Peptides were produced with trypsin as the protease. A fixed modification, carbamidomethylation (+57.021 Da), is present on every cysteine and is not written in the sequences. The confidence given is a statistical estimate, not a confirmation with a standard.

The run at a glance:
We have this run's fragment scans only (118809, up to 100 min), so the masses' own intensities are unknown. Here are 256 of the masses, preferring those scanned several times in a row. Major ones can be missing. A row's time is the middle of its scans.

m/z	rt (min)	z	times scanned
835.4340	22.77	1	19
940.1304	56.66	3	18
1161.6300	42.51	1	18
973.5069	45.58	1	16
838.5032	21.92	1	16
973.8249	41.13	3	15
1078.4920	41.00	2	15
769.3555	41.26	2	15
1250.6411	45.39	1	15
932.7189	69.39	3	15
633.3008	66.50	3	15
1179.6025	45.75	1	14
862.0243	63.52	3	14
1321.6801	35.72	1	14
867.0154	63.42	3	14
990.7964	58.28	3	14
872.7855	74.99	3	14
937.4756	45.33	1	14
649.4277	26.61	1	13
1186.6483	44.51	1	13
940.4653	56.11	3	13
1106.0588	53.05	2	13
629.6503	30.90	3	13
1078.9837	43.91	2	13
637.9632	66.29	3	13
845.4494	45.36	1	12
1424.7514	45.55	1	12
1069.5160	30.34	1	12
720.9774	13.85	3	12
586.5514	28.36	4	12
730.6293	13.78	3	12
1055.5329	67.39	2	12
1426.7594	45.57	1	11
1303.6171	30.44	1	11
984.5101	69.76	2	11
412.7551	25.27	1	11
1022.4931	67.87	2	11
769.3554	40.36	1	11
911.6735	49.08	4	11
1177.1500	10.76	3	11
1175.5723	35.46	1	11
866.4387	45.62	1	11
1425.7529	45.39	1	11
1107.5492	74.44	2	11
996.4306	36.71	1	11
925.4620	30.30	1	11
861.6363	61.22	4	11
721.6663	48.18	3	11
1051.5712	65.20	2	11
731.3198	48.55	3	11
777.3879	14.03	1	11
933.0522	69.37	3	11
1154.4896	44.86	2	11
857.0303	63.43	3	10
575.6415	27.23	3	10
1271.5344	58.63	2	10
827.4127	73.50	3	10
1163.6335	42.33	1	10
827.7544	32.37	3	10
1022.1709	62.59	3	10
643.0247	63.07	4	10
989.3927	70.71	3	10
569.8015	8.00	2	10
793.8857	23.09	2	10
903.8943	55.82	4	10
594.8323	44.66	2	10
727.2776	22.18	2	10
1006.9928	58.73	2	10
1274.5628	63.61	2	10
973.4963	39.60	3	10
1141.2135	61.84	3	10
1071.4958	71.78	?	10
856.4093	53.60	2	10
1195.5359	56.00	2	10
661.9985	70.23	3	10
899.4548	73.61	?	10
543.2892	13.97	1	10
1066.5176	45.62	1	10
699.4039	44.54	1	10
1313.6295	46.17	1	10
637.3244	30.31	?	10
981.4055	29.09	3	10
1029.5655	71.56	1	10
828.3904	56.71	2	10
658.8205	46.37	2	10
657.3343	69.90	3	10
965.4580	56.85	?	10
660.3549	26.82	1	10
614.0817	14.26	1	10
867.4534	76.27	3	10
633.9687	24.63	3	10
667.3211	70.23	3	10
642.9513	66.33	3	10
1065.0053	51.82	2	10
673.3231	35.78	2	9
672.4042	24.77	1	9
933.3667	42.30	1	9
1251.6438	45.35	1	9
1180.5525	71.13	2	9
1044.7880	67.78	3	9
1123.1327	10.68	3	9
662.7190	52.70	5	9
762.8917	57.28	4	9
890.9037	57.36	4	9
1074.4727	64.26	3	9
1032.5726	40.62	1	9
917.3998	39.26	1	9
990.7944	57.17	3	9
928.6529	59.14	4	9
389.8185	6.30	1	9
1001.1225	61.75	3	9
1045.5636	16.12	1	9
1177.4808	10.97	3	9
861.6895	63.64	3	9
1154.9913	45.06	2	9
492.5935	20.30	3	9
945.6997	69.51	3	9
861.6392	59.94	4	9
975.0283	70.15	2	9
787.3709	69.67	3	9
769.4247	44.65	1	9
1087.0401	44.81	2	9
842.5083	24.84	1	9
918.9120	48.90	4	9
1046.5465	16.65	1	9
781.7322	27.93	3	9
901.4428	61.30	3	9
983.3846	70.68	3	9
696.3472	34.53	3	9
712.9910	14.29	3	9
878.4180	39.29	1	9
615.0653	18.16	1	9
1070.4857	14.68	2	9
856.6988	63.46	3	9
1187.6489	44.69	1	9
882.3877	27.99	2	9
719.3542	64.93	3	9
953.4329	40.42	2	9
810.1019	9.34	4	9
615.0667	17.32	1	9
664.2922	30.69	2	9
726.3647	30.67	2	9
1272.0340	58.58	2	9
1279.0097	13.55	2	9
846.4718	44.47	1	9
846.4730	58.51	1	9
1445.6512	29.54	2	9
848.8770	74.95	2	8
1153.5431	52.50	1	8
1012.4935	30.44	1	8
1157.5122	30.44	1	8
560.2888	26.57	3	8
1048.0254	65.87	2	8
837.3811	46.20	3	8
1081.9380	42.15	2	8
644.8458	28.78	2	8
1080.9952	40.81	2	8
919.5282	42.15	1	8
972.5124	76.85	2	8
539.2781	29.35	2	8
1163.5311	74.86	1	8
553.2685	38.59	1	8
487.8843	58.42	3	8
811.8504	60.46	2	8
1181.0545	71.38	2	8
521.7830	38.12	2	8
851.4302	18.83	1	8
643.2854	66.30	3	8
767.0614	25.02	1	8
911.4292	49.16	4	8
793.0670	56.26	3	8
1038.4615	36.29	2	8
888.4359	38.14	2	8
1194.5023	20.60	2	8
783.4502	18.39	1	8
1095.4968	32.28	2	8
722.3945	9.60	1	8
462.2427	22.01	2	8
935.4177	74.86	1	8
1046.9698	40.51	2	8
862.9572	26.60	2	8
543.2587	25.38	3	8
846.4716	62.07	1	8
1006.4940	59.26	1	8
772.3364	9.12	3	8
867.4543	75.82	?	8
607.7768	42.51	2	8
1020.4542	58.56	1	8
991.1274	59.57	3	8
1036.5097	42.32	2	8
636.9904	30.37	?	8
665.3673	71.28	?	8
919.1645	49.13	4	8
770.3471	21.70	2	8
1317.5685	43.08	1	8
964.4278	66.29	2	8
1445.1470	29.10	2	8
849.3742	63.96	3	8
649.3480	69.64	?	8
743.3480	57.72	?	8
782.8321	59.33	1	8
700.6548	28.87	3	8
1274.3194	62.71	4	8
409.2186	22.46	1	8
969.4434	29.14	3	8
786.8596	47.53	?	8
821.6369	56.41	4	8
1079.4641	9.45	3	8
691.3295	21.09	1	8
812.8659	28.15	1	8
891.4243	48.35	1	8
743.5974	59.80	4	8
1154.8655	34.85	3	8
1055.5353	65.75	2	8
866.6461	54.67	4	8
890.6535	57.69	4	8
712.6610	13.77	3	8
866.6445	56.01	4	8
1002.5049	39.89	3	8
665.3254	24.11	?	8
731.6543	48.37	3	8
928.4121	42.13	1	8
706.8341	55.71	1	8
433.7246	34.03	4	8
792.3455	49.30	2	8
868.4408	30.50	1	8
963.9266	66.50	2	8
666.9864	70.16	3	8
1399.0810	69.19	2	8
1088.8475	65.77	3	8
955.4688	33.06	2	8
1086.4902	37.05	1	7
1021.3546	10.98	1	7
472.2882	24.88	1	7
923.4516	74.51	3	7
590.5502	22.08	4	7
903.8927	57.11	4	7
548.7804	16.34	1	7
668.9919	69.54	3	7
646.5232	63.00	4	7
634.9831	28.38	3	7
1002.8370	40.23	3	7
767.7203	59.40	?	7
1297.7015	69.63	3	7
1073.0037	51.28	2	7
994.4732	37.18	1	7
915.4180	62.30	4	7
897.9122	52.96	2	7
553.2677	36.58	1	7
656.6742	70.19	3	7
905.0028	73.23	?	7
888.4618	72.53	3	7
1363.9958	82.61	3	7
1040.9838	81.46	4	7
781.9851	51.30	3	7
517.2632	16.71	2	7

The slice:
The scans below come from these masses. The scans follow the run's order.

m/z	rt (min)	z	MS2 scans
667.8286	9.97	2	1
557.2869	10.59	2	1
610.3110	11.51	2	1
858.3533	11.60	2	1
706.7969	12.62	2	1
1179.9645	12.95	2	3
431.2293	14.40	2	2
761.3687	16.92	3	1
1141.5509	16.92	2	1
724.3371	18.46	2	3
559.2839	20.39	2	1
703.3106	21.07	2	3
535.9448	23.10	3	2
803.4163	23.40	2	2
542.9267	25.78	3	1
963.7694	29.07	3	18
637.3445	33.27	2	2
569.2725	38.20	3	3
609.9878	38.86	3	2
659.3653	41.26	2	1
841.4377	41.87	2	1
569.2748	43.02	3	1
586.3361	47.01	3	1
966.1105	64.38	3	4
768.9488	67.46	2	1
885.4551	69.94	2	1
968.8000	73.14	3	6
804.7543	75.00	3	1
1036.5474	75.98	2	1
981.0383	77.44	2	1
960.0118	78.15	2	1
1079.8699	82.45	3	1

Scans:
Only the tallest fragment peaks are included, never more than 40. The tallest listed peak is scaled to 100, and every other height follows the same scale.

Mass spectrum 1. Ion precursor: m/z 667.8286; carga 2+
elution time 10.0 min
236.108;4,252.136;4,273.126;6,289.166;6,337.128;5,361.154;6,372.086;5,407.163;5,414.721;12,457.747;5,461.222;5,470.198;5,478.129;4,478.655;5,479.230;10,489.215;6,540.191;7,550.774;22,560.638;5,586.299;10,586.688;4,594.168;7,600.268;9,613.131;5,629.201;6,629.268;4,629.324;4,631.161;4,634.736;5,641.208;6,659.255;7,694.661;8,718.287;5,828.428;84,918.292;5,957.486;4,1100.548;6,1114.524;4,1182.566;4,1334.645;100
Candidates, best first:
1. YAGSGAPSAQQAAR (about even)
Matched peaks: b4-H2O = 361.154 | y8++ = 414.721 | b6-H2O = 489.215 | y12++ = 550.774 | y13++ = 586.299 | y8 = 828.428 | y12 = 1100.548 | p = 1334.645

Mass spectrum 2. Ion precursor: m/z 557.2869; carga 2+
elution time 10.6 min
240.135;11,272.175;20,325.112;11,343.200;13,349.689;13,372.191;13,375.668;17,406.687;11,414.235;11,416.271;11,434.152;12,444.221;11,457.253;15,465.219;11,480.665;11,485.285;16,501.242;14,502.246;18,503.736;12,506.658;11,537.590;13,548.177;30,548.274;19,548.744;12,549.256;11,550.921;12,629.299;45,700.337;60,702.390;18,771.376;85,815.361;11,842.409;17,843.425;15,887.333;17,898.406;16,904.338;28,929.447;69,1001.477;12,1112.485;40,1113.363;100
Candidates, best first:
1. LASAAAAGGPDGR (almost certain)
Matched peaks: b4 = 343.200 | b5 = 414.235 | y4 = 444.221 | y11++ = 465.219 | y5 = 501.242 | p-H2O++ = 548.274 | y7 = 629.299 | y8 = 700.337 | y9 = 771.376 | y10 = 842.409 | y11 = 929.447

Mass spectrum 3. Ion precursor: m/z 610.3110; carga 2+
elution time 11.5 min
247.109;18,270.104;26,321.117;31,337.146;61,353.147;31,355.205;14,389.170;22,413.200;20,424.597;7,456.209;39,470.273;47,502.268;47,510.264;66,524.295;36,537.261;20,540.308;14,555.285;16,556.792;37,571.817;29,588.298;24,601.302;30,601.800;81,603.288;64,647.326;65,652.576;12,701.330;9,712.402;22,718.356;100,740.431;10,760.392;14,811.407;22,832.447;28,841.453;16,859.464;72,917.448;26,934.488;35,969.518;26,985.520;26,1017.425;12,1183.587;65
Candidates, best first:
1. ESATIAHTYAR (almost certain)
Matched peaks: b3-H2O = 270.104 | b4 = 389.170 | y9++ = 502.268 | y4 = 510.264 | b6-H2O = 555.285 | p-H2O++ = 601.302 | p-NH3++ = 601.800 | y5 = 647.326 | y6-NH3 = 701.330 | y6 = 718.356 | b8 = 811.407 | y9-H2O = 985.520

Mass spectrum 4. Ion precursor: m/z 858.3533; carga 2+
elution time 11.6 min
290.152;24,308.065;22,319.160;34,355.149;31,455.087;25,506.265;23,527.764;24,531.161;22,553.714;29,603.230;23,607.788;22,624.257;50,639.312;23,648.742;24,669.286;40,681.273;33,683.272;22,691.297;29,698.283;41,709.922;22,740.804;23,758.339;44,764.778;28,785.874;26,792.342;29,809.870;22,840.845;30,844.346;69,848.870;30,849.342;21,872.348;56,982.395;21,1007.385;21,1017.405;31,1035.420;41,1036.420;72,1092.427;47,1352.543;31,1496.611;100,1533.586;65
Candidates, best first:
1. HGSGSGQSSSYGPYGSGSG (highly likely)
Matched peaks: y7 = 624.257 | y8 = 681.273 | b8 = 698.283 | y9 = 844.346 | p-H2O++ = 849.342 | b10 = 872.348 | b11-H2O = 1017.405 | b11 = 1035.420 | b12 = 1092.427 | b14 = 1352.543 | b16 = 1496.611

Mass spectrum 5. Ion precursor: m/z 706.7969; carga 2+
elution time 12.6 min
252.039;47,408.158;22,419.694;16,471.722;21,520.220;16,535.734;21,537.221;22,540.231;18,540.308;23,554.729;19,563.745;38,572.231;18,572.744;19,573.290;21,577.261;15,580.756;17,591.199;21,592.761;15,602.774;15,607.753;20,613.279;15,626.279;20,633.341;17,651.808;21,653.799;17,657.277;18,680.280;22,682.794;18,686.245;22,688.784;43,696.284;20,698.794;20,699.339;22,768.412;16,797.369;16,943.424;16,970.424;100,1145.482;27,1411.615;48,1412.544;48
Candidates, best first:
1. SEQHGSSSGLSSSY (about even)
Matched peaks: b11-H2O++ = 520.220 | b12-H2O++ = 563.745 | b12++ = 572.744 | b13-NH3++ = 607.753 | y6 = 613.279 | b10 = 970.424

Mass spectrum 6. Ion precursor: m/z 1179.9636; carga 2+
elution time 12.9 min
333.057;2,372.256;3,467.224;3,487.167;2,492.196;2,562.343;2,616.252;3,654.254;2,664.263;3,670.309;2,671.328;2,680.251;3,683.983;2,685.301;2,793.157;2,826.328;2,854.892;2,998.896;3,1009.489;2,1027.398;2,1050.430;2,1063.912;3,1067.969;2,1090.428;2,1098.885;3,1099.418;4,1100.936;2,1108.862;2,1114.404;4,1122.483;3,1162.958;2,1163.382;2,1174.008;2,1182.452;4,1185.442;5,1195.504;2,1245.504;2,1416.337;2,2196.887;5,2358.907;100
Candidates, best first:
1. GGSGGSHGGGSGFGGESGGSYGGGEEASG (highly likely)
Matched peaks: y5 = 492.196 | b9 = 654.254 | y9 = 826.328 | b25++ = 998.896 | y12 = 1027.398 | b16 = 1245.504 | b27 = 2196.887

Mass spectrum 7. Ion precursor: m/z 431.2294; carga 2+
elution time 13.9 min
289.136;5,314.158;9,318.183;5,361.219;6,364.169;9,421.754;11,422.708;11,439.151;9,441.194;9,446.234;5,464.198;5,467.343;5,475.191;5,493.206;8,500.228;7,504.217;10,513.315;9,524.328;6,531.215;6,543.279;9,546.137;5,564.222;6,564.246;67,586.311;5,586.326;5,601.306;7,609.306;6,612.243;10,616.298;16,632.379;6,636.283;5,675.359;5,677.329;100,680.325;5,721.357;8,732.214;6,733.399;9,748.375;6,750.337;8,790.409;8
Candidates, best first:
1. AILAEGCK (almost certain)
Matched peaks: y3 = 364.169 | p-NH3++ = 422.708 | y4-H2O = 475.191 | y4 = 493.206 | y5 = 564.246 | y6 = 677.329 | y7 = 790.409

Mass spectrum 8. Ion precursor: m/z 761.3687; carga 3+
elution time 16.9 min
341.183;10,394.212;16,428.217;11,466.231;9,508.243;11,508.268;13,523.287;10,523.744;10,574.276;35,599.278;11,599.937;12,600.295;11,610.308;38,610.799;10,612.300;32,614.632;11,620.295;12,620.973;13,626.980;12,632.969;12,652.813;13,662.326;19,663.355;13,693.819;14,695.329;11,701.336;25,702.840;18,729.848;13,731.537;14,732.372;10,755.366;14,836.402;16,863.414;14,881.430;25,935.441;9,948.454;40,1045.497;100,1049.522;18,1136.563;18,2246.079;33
Candidates, best first:
1. SVAEPQPATPASTPGTETEQQR (highly likely)
Matched peaks: ATPA internal = 341.183 | PQPA internal = 394.212 | b5-H2O = 466.231 | b6 = 612.300 | y12++ = 652.813 | y13++ = 701.336 | p-H2O+++ = 755.366 | b9-H2O = 863.414 | b9 = 881.430 | y8 = 948.454 | y9 = 1045.497 | b11 = 1049.522 | b12 = 1136.563

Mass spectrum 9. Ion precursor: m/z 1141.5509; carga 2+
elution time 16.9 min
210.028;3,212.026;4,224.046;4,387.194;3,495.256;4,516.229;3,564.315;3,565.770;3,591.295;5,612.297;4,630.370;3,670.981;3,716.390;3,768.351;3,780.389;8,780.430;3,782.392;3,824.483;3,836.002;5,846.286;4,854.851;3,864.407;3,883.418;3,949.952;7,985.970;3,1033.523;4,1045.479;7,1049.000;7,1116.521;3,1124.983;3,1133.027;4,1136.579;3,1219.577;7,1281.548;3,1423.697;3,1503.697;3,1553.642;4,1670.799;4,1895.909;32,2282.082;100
Same neutral mass as scan 8, at another charge and at about the same time. Shared peaks include that scan's b6, b12 and y9.
Candidates, best first:
1. SVAEPQPATPASTPGTETEQQR (about even)
Matched peaks: b4 = 387.194 | PQPAT internal = 495.256 | b6 = 612.297 | b8 = 780.389 | b9-NH3 = 864.407 | y9 = 1045.479 | p-NH3++ = 1133.027 | b12 = 1136.579 | b13-H2O = 1219.577 | y16 = 1670.799 | y18 = 1895.909 | p = 2282.082

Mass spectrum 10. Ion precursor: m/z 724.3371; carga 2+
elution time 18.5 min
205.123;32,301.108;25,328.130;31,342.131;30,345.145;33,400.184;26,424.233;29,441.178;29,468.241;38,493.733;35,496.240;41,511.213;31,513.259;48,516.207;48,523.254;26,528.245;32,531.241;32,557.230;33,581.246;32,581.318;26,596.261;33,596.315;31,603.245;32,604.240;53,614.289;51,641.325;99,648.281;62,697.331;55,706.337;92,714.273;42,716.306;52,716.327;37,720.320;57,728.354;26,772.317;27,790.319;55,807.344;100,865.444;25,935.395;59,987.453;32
Candidates, best first:
1. VDNALQSGNSQESV (more likely than not)
Matched peaks: b4 = 400.184 | b5-NH3 = 496.240 | b5 = 513.259 | y5-H2O = 531.241 | b6 = 641.325 | y7 = 720.320 | b7 = 728.354 | y8-NH3 = 790.319 | y8 = 807.344 | y9 = 935.395

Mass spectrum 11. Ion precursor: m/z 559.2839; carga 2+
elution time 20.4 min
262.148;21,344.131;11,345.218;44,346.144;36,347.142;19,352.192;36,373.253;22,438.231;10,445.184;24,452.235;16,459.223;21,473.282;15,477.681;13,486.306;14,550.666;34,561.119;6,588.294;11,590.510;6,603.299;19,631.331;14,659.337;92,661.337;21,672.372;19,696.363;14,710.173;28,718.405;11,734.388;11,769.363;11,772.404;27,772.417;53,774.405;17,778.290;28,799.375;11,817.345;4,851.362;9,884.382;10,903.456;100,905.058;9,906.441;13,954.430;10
Candidates, best first:
1. DVMLADQPTK (almost certain)
Matched peaks: y3 = 345.218 | b3 = 346.144 | y8++ = 452.235 | b4 = 459.223 | y5 = 588.294 | y6 = 659.337 | y7 = 772.417 | y8 = 903.456 | b9-NH3 = 954.430

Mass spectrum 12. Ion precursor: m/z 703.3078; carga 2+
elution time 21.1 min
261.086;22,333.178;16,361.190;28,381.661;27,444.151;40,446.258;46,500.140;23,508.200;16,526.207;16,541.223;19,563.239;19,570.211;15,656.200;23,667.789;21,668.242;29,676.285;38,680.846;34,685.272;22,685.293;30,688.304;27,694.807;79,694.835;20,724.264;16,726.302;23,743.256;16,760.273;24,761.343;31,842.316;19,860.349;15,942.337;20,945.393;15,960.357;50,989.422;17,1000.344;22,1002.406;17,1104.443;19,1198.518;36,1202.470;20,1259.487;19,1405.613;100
Candidates, best first:
1. ALEESNYELEGK + an aluminium ion in place of three protons (+23.958 Da) (site open) (highly likely)
Matched peaks: y3 = 333.178 | y4 = 446.258 | y11++ = 667.789 | b6 = 668.242 | p-NH3++ = 694.807 | b8-H2O = 942.337 | b8 = 960.357 | b10 = 1202.470 | b11 = 1259.487

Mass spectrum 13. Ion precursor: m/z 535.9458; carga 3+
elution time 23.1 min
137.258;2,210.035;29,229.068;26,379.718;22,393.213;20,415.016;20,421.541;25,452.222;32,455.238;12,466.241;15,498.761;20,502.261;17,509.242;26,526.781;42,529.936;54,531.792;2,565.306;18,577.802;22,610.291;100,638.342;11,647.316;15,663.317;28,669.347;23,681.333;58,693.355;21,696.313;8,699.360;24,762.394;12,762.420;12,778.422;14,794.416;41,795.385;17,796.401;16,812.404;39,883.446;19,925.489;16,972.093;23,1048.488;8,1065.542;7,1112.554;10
Candidates, best first:
1. FQAHQTVLATGGYGR (highly likely)
Matched peaks: y4 = 452.222 | HQTV internal = 466.241 | b9++ = 498.761 | y5 = 509.242 | p-H2O+++ = 529.936 | b11++ = 577.802 | y6 = 610.291 | y7-H2O = 663.317 | y7 = 681.333 | b6-NH3 = 696.313 | y8 = 794.416 | b7-NH3 = 795.385 | b7 = 812.404 | b8 = 925.489

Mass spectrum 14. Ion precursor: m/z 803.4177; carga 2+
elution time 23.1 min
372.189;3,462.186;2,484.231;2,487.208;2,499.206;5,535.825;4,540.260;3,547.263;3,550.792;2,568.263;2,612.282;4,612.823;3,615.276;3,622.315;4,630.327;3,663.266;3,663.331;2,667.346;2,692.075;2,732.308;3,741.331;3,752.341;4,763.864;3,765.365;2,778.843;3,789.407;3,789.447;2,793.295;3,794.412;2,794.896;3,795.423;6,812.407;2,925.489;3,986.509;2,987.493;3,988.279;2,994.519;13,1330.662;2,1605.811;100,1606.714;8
The same neutral mass as scan 13, at another charge and at about the same time. Shared peaks include that scan's b7, b8 and y8.
Candidates, best first:
1. FQAHQTVLATGGYGR (highly likely)
Matched peaks: b4 = 484.231 | b5 = 612.282 | y12++ = 630.327 | y7-H2O = 663.331 | y8 = 794.412 | p-NH3++ = 794.896 | b7 = 812.407 | b8 = 925.489 | y10 = 994.519 | y13 = 1330.662 | p = 1605.811

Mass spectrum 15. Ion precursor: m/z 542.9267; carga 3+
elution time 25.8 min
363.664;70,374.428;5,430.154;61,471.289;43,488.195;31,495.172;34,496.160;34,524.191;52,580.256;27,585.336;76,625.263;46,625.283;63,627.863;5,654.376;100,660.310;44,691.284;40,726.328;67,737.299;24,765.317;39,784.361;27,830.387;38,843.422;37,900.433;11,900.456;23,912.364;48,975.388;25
Candidates, best first:
1. QHMDITGEENPLNK with an M+1 precursor (more likely than not)
Matched peaks: b6++ = 363.664 | GEEN internal = 430.154 | y4 = 471.289 | b4-NH3 = 495.172 | y5 = 585.336 | b5 = 625.283 | b6 = 726.328 | y7 = 843.422 | y8 = 900.433

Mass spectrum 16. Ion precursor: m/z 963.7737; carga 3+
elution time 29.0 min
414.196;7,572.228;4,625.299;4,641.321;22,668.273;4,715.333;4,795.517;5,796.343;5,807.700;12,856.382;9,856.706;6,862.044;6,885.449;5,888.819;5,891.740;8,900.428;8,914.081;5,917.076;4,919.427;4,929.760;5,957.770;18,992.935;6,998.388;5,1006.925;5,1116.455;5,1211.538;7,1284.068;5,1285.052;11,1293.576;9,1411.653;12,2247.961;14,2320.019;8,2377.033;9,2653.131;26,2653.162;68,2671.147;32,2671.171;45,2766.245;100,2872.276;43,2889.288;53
Candidates, best first: no reliable match

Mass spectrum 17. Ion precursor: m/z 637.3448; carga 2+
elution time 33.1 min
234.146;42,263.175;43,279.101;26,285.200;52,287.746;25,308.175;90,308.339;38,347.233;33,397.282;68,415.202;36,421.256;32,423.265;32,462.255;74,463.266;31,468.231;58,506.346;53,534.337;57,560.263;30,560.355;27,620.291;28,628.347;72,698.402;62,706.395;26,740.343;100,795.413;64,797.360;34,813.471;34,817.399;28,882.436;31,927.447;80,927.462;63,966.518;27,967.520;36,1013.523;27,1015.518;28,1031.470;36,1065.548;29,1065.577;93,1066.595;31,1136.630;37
Candidates, best first:
1. HAVIIYDDLSK (almost certain)
Matched peaks: y2 = 234.146 | YD internal = 279.101 | b3 = 308.175 | y3 = 347.233 | AVII internal = 397.282 | b4 = 421.256 | y4 = 462.255 | a5 = 506.346 | b5 = 534.337 | y5-NH3 = 560.263 | p-H2O++ = 628.347 | y6 = 740.343 | b8 = 927.462 | y8 = 966.518 | y9 = 1065.577 | y10 = 1136.630

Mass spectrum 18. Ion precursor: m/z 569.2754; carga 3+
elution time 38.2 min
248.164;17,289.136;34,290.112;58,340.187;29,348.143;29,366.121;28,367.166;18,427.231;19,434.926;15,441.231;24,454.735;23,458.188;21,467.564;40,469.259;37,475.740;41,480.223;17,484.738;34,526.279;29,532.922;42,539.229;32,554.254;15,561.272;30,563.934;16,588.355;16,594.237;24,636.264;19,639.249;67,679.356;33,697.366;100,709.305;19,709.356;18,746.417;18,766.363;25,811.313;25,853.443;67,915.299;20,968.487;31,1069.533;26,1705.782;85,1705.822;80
Candidates, best first:
1. (+27.99)-FNWYVDGVEVHNAK (about even)
Matched peaks: b2 = 290.112 | y8++ = 427.231 | b3-H2O = 458.188 | y4 = 469.259 | y9-H2O++ = 475.740 | EVHN internal = 480.223 | y9++ = 484.738 | b4 = 639.249 | y6-H2O = 679.356 | y6 = 697.366 | y8 = 853.443 | y9 = 968.487

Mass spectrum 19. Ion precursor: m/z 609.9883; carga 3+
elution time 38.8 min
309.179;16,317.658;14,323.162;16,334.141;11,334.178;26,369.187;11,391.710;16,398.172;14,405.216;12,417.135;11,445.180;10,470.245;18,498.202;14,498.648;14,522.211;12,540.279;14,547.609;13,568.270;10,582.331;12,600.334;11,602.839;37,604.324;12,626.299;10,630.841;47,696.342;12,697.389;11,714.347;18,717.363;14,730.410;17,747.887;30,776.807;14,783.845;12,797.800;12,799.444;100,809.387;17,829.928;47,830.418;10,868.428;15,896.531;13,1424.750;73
Candidates, best first:
1. GIYAYGFEKPSAIQQR (more likely than not)
2. GLYAYGFEKPSAIQQR (less likely)
The sequence fits with Ile and with Leu.
Matched peaks (top candidate): GFE internal = 334.141 | b3 = 334.178 | y7-NH3++ = 391.710 | YAY internal = 398.172 | b4 = 405.216 | b5 = 568.270 | y11++ = 630.841 | y13++ = 747.887 | y7 = 799.444

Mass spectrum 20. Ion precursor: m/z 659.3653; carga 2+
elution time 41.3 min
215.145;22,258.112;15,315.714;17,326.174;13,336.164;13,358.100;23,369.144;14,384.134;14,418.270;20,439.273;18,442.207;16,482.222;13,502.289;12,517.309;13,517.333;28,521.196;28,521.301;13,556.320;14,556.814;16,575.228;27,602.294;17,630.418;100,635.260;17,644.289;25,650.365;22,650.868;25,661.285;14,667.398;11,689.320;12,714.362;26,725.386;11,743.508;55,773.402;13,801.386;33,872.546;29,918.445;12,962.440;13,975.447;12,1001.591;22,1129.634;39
Candidates, best first:
1. STEQEILVTGIK (almost certain)
Matched peaks: y6++ = 315.714 | y4 = 418.270 | y5 = 517.333 | y10-H2O++ = 556.320 | y10-NH3++ = 556.814 | b5 = 575.228 | y6 = 630.418 | p-H2O++ = 650.365 | p-H2O++ isotope = 650.868 | y7 = 743.508 | a7 = 773.402 | b7 = 801.386 | y8 = 872.546 | y10 = 1129.634

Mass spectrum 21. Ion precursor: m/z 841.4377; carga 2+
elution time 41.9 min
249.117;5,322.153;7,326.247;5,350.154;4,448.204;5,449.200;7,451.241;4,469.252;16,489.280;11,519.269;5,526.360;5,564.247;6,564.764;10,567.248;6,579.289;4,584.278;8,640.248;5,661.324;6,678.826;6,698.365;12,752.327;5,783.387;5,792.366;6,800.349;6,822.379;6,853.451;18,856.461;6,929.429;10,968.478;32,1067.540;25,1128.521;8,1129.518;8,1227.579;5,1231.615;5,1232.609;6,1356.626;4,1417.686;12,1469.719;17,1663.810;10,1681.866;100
Candidates, best first:
1. LVLEVAQHMGDNTVR (almost certain)
Matched peaks: b3 = 326.247 | y4 = 489.280 | y10++ = 564.764 | y6 = 661.324 | y12++ = 678.826 | y7 = 792.366 | y8 = 929.429 | y10 = 1128.521 | y10 isotope = 1129.518 | y11 = 1227.579 | y12 = 1356.626 | y13 = 1469.719 | p = 1681.866

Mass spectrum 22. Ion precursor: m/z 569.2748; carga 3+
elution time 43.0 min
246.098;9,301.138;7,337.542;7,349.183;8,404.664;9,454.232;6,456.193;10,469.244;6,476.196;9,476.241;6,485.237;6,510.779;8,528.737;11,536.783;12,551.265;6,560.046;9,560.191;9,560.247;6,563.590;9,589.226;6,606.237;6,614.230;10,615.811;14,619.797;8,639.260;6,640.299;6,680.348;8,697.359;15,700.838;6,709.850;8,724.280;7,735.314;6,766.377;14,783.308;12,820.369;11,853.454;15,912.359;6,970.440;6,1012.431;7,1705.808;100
Candidates, best first:
1. (+27.99)-FNWYVDGVEVHNAK (about even)
Matched peaks: y6++ = 349.183 | y4 = 469.244 | b3 = 476.196 | p-NH3+++ = 563.590 | y11++ = 615.811 | b4 = 639.260 | y6-NH3 = 680.348 | y6 = 697.359 | y8 = 853.454 | p = 1705.808

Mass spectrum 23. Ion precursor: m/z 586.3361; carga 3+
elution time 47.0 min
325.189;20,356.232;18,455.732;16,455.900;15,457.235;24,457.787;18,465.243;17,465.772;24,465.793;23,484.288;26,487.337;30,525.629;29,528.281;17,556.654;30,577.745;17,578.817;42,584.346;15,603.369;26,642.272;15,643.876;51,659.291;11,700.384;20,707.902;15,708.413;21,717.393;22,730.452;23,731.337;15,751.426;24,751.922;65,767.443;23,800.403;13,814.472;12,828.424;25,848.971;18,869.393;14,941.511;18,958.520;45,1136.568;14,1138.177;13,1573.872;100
Candidates, best first:
1. ALASQLQDSLKDLKAR (highly likely)
Matched peaks: b4-H2O = 325.189 | y8++ = 465.793 | y4 = 487.337 | y10-NH3++ = 578.817 | b6 = 584.346 | y11++ = 643.876 | y12++ = 707.902 | y6 = 730.452 | y13++ = 751.426

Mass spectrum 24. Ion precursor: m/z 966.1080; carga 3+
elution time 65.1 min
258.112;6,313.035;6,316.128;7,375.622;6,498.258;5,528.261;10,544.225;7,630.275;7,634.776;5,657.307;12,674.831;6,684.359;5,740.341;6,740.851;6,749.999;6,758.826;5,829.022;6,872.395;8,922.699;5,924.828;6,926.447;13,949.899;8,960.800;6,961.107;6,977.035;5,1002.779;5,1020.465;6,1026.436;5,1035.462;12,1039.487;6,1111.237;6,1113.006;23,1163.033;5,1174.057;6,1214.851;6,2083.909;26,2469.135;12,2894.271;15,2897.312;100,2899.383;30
Candidates, best first:
1. ADEGEVSALVCDNGSGMVKAGFAGDDAPR with an M+1 precursor (about even)
2. ADEGEVSALVCDN(+0.98)GSGMVKAGFAGDDAPR (less likely)
Either deamidation, or the instrument picked a heavier isotope.
Matched peaks (top candidate): y6 = 630.275 | b9 = 872.395

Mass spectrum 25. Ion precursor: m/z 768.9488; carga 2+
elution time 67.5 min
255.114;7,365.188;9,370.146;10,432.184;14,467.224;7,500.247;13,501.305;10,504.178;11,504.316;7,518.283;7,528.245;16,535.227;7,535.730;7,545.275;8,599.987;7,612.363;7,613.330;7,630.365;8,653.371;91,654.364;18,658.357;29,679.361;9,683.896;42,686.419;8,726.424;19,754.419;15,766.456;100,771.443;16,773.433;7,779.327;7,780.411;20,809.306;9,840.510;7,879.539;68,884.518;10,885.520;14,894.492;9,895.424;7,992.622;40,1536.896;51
Candidates, best first:
1. LGPNYLLLPVNAPR (highly likely)
Matched peaks: GPNY internal = 432.184 | b5-NH3 = 528.245 | b5 = 545.275 | y6 = 653.371 | b6 = 658.357 | y12++ = 683.896 | b7-NH3 = 754.419 | y7 = 766.456 | b7 = 771.443 | y8 = 879.539 | b8 = 884.518 | y9 = 992.622 | p = 1536.896

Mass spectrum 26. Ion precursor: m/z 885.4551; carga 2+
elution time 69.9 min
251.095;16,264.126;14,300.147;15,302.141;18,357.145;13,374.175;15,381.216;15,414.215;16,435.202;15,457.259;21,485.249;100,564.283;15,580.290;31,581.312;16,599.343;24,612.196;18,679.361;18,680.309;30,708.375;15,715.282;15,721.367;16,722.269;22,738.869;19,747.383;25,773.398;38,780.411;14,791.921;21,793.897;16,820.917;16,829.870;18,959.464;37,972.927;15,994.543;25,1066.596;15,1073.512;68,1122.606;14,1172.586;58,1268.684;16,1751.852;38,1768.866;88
Candidates, best first:
1. AIWNIVNWQNVEQR (highly likely)
Matched peaks: y3-H2O = 414.215 | a4 = 457.259 | b4 = 485.249 | b5-NH3 = 581.312 | y6 = 773.398 | y7 = 959.464 | y8 = 1073.512 | y9 = 1172.586

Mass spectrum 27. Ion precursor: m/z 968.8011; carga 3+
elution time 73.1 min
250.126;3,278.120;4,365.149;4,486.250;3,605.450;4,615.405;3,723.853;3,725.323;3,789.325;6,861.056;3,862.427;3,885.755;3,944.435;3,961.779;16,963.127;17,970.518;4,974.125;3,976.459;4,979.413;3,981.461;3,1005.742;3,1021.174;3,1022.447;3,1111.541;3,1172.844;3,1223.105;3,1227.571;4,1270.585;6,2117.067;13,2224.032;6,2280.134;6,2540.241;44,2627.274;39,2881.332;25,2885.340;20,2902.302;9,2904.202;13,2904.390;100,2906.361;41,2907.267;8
Candidates, best first: no confident match

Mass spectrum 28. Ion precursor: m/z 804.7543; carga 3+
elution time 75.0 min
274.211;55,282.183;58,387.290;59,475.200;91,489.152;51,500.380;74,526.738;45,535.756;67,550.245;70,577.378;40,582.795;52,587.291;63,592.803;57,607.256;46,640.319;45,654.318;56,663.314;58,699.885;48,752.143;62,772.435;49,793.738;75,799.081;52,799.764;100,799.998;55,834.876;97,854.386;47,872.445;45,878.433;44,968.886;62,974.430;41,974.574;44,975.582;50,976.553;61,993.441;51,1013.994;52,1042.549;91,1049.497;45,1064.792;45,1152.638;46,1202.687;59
Candidates, best first: unidentified

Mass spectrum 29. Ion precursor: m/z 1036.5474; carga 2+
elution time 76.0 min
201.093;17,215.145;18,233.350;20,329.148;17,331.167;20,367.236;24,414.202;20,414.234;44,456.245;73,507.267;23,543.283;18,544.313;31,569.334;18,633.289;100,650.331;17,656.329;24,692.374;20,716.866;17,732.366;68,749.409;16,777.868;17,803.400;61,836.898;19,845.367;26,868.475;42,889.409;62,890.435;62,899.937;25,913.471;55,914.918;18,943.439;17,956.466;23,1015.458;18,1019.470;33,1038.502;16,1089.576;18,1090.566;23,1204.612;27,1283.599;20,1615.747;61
Candidates, best first:
1. VLN(+0.98)AGLAEVDPDLFDIIEK (about even)
2. EARALSLTRALEEEQEAR (less likely)
More than one sequence is compatible with the scan.
Matched peaks (top candidate): b5 = 456.245 | b6 = 569.334 | y12++ = 716.866 | b9 = 868.475 | y9 = 1089.576 | y10 = 1204.612

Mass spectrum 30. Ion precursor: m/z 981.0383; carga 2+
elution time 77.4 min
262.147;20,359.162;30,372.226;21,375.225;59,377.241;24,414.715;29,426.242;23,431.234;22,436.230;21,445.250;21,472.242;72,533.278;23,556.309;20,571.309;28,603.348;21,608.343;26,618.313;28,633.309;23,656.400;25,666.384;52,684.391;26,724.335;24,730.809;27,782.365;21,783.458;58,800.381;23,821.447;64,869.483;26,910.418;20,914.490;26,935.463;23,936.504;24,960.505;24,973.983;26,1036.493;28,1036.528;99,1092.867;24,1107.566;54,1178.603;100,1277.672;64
Candidates, best first:
1. ATEGIIVVAATNFAEVLDK (highly likely)
Matched peaks: y3 = 375.225 | b5 = 472.242 | a7 = 656.400 | b7-H2O = 666.384 | b7 = 684.391 | b8 = 783.458 | y7 = 821.447 | y18-H2O++ = 936.504 | y9 = 1036.528 | y10 = 1107.566 | y11 = 1178.603 | y12 = 1277.672

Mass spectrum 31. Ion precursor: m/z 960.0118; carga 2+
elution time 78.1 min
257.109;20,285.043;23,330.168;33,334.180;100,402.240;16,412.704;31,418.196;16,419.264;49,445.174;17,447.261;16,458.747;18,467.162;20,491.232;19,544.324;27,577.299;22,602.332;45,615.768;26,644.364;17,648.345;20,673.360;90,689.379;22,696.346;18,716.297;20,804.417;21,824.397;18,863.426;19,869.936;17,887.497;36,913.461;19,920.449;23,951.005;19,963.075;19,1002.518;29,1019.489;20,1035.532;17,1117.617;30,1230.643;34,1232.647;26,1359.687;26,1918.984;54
Candidates, best first:
1. YGLLLEDLDTLAGDIAAR (almost certain)
Matched peaks: LDT internal = 330.168 | b3 = 334.180 | a4 = 419.264 | b4 = 447.261 | y6 = 602.332 | y7 = 673.360 | b6 = 689.379 | b7 = 804.417 | y9 = 887.497 | p-H2O++ = 951.005 | y10 = 1002.518 | y12 = 1230.643 | y13 = 1359.687

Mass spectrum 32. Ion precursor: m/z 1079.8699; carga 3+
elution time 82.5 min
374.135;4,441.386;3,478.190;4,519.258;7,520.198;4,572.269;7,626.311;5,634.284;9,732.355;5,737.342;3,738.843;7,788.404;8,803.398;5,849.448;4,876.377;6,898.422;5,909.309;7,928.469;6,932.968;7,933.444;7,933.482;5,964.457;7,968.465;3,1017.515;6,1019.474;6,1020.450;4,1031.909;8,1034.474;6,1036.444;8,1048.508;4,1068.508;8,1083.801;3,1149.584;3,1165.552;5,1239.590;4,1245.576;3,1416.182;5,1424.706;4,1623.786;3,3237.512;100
Candidates, best first: unidentified

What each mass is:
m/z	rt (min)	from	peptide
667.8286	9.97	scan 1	YAGSGAPSAQQAAR (uncertain)
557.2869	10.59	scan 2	LASAAAAGGPDGR
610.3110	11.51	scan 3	ESATIAHTYAR
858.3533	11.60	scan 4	HGSGSGQSSSYGPYGSGSG
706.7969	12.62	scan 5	SEQHGSSSGLSSSY (uncertain)
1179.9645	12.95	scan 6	GGSGGSHGGGSGFGGESGGSYGGGEEASG
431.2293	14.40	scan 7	AILAEGCK
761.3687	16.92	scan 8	SVAEPQPATPASTPGTETEQQR
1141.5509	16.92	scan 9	SVAEPQPATPASTPGTETEQQR (uncertain)
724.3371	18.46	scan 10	VDNALQSGNSQESV (uncertain)
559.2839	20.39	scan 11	DVMLADQPTK
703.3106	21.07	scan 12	ALEESNYELEGK + an aluminium ion in place of three protons (+23.958 Da) (site open)
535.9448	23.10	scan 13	FQAHQTVLATGGYGR
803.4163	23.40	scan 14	FQAHQTVLATGGYGR
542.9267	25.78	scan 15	QHMDITGEENPLNK with an M+1 precursor (uncertain)
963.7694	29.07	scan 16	no label
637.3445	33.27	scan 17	HAVIIYDDLSK
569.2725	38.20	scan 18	(+27.99)-FNWYVDGVEVHNAK (only a guess)
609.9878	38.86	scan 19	GIYAYGFEKPSAIQQR (I or L uncertain)
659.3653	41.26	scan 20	STEQEILVTGIK
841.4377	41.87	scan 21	LVLEVAQHMGDNTVR
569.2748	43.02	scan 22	(+27.99)-FNWYVDGVEVHNAK (only a guess)
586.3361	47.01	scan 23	ALASQLQDSLKDLKAR
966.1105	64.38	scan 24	ADEGEVSALVCDNGSGMVKAGFAGDDAPR with an M+1 precursor (only a guess)
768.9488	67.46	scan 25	LGPNYLLLPVNAPR
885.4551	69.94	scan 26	AIWNIVNWQNVEQR
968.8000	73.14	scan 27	no label
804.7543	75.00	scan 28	no label
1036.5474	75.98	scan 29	VLN(+0.98)AGLAEVDPDLFDIIEK (only a guess)
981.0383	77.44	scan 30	ATEGIIVVAATNFAEVLDK
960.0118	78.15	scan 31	YGLLLEDLDTLAGDIAAR
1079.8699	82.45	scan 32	no label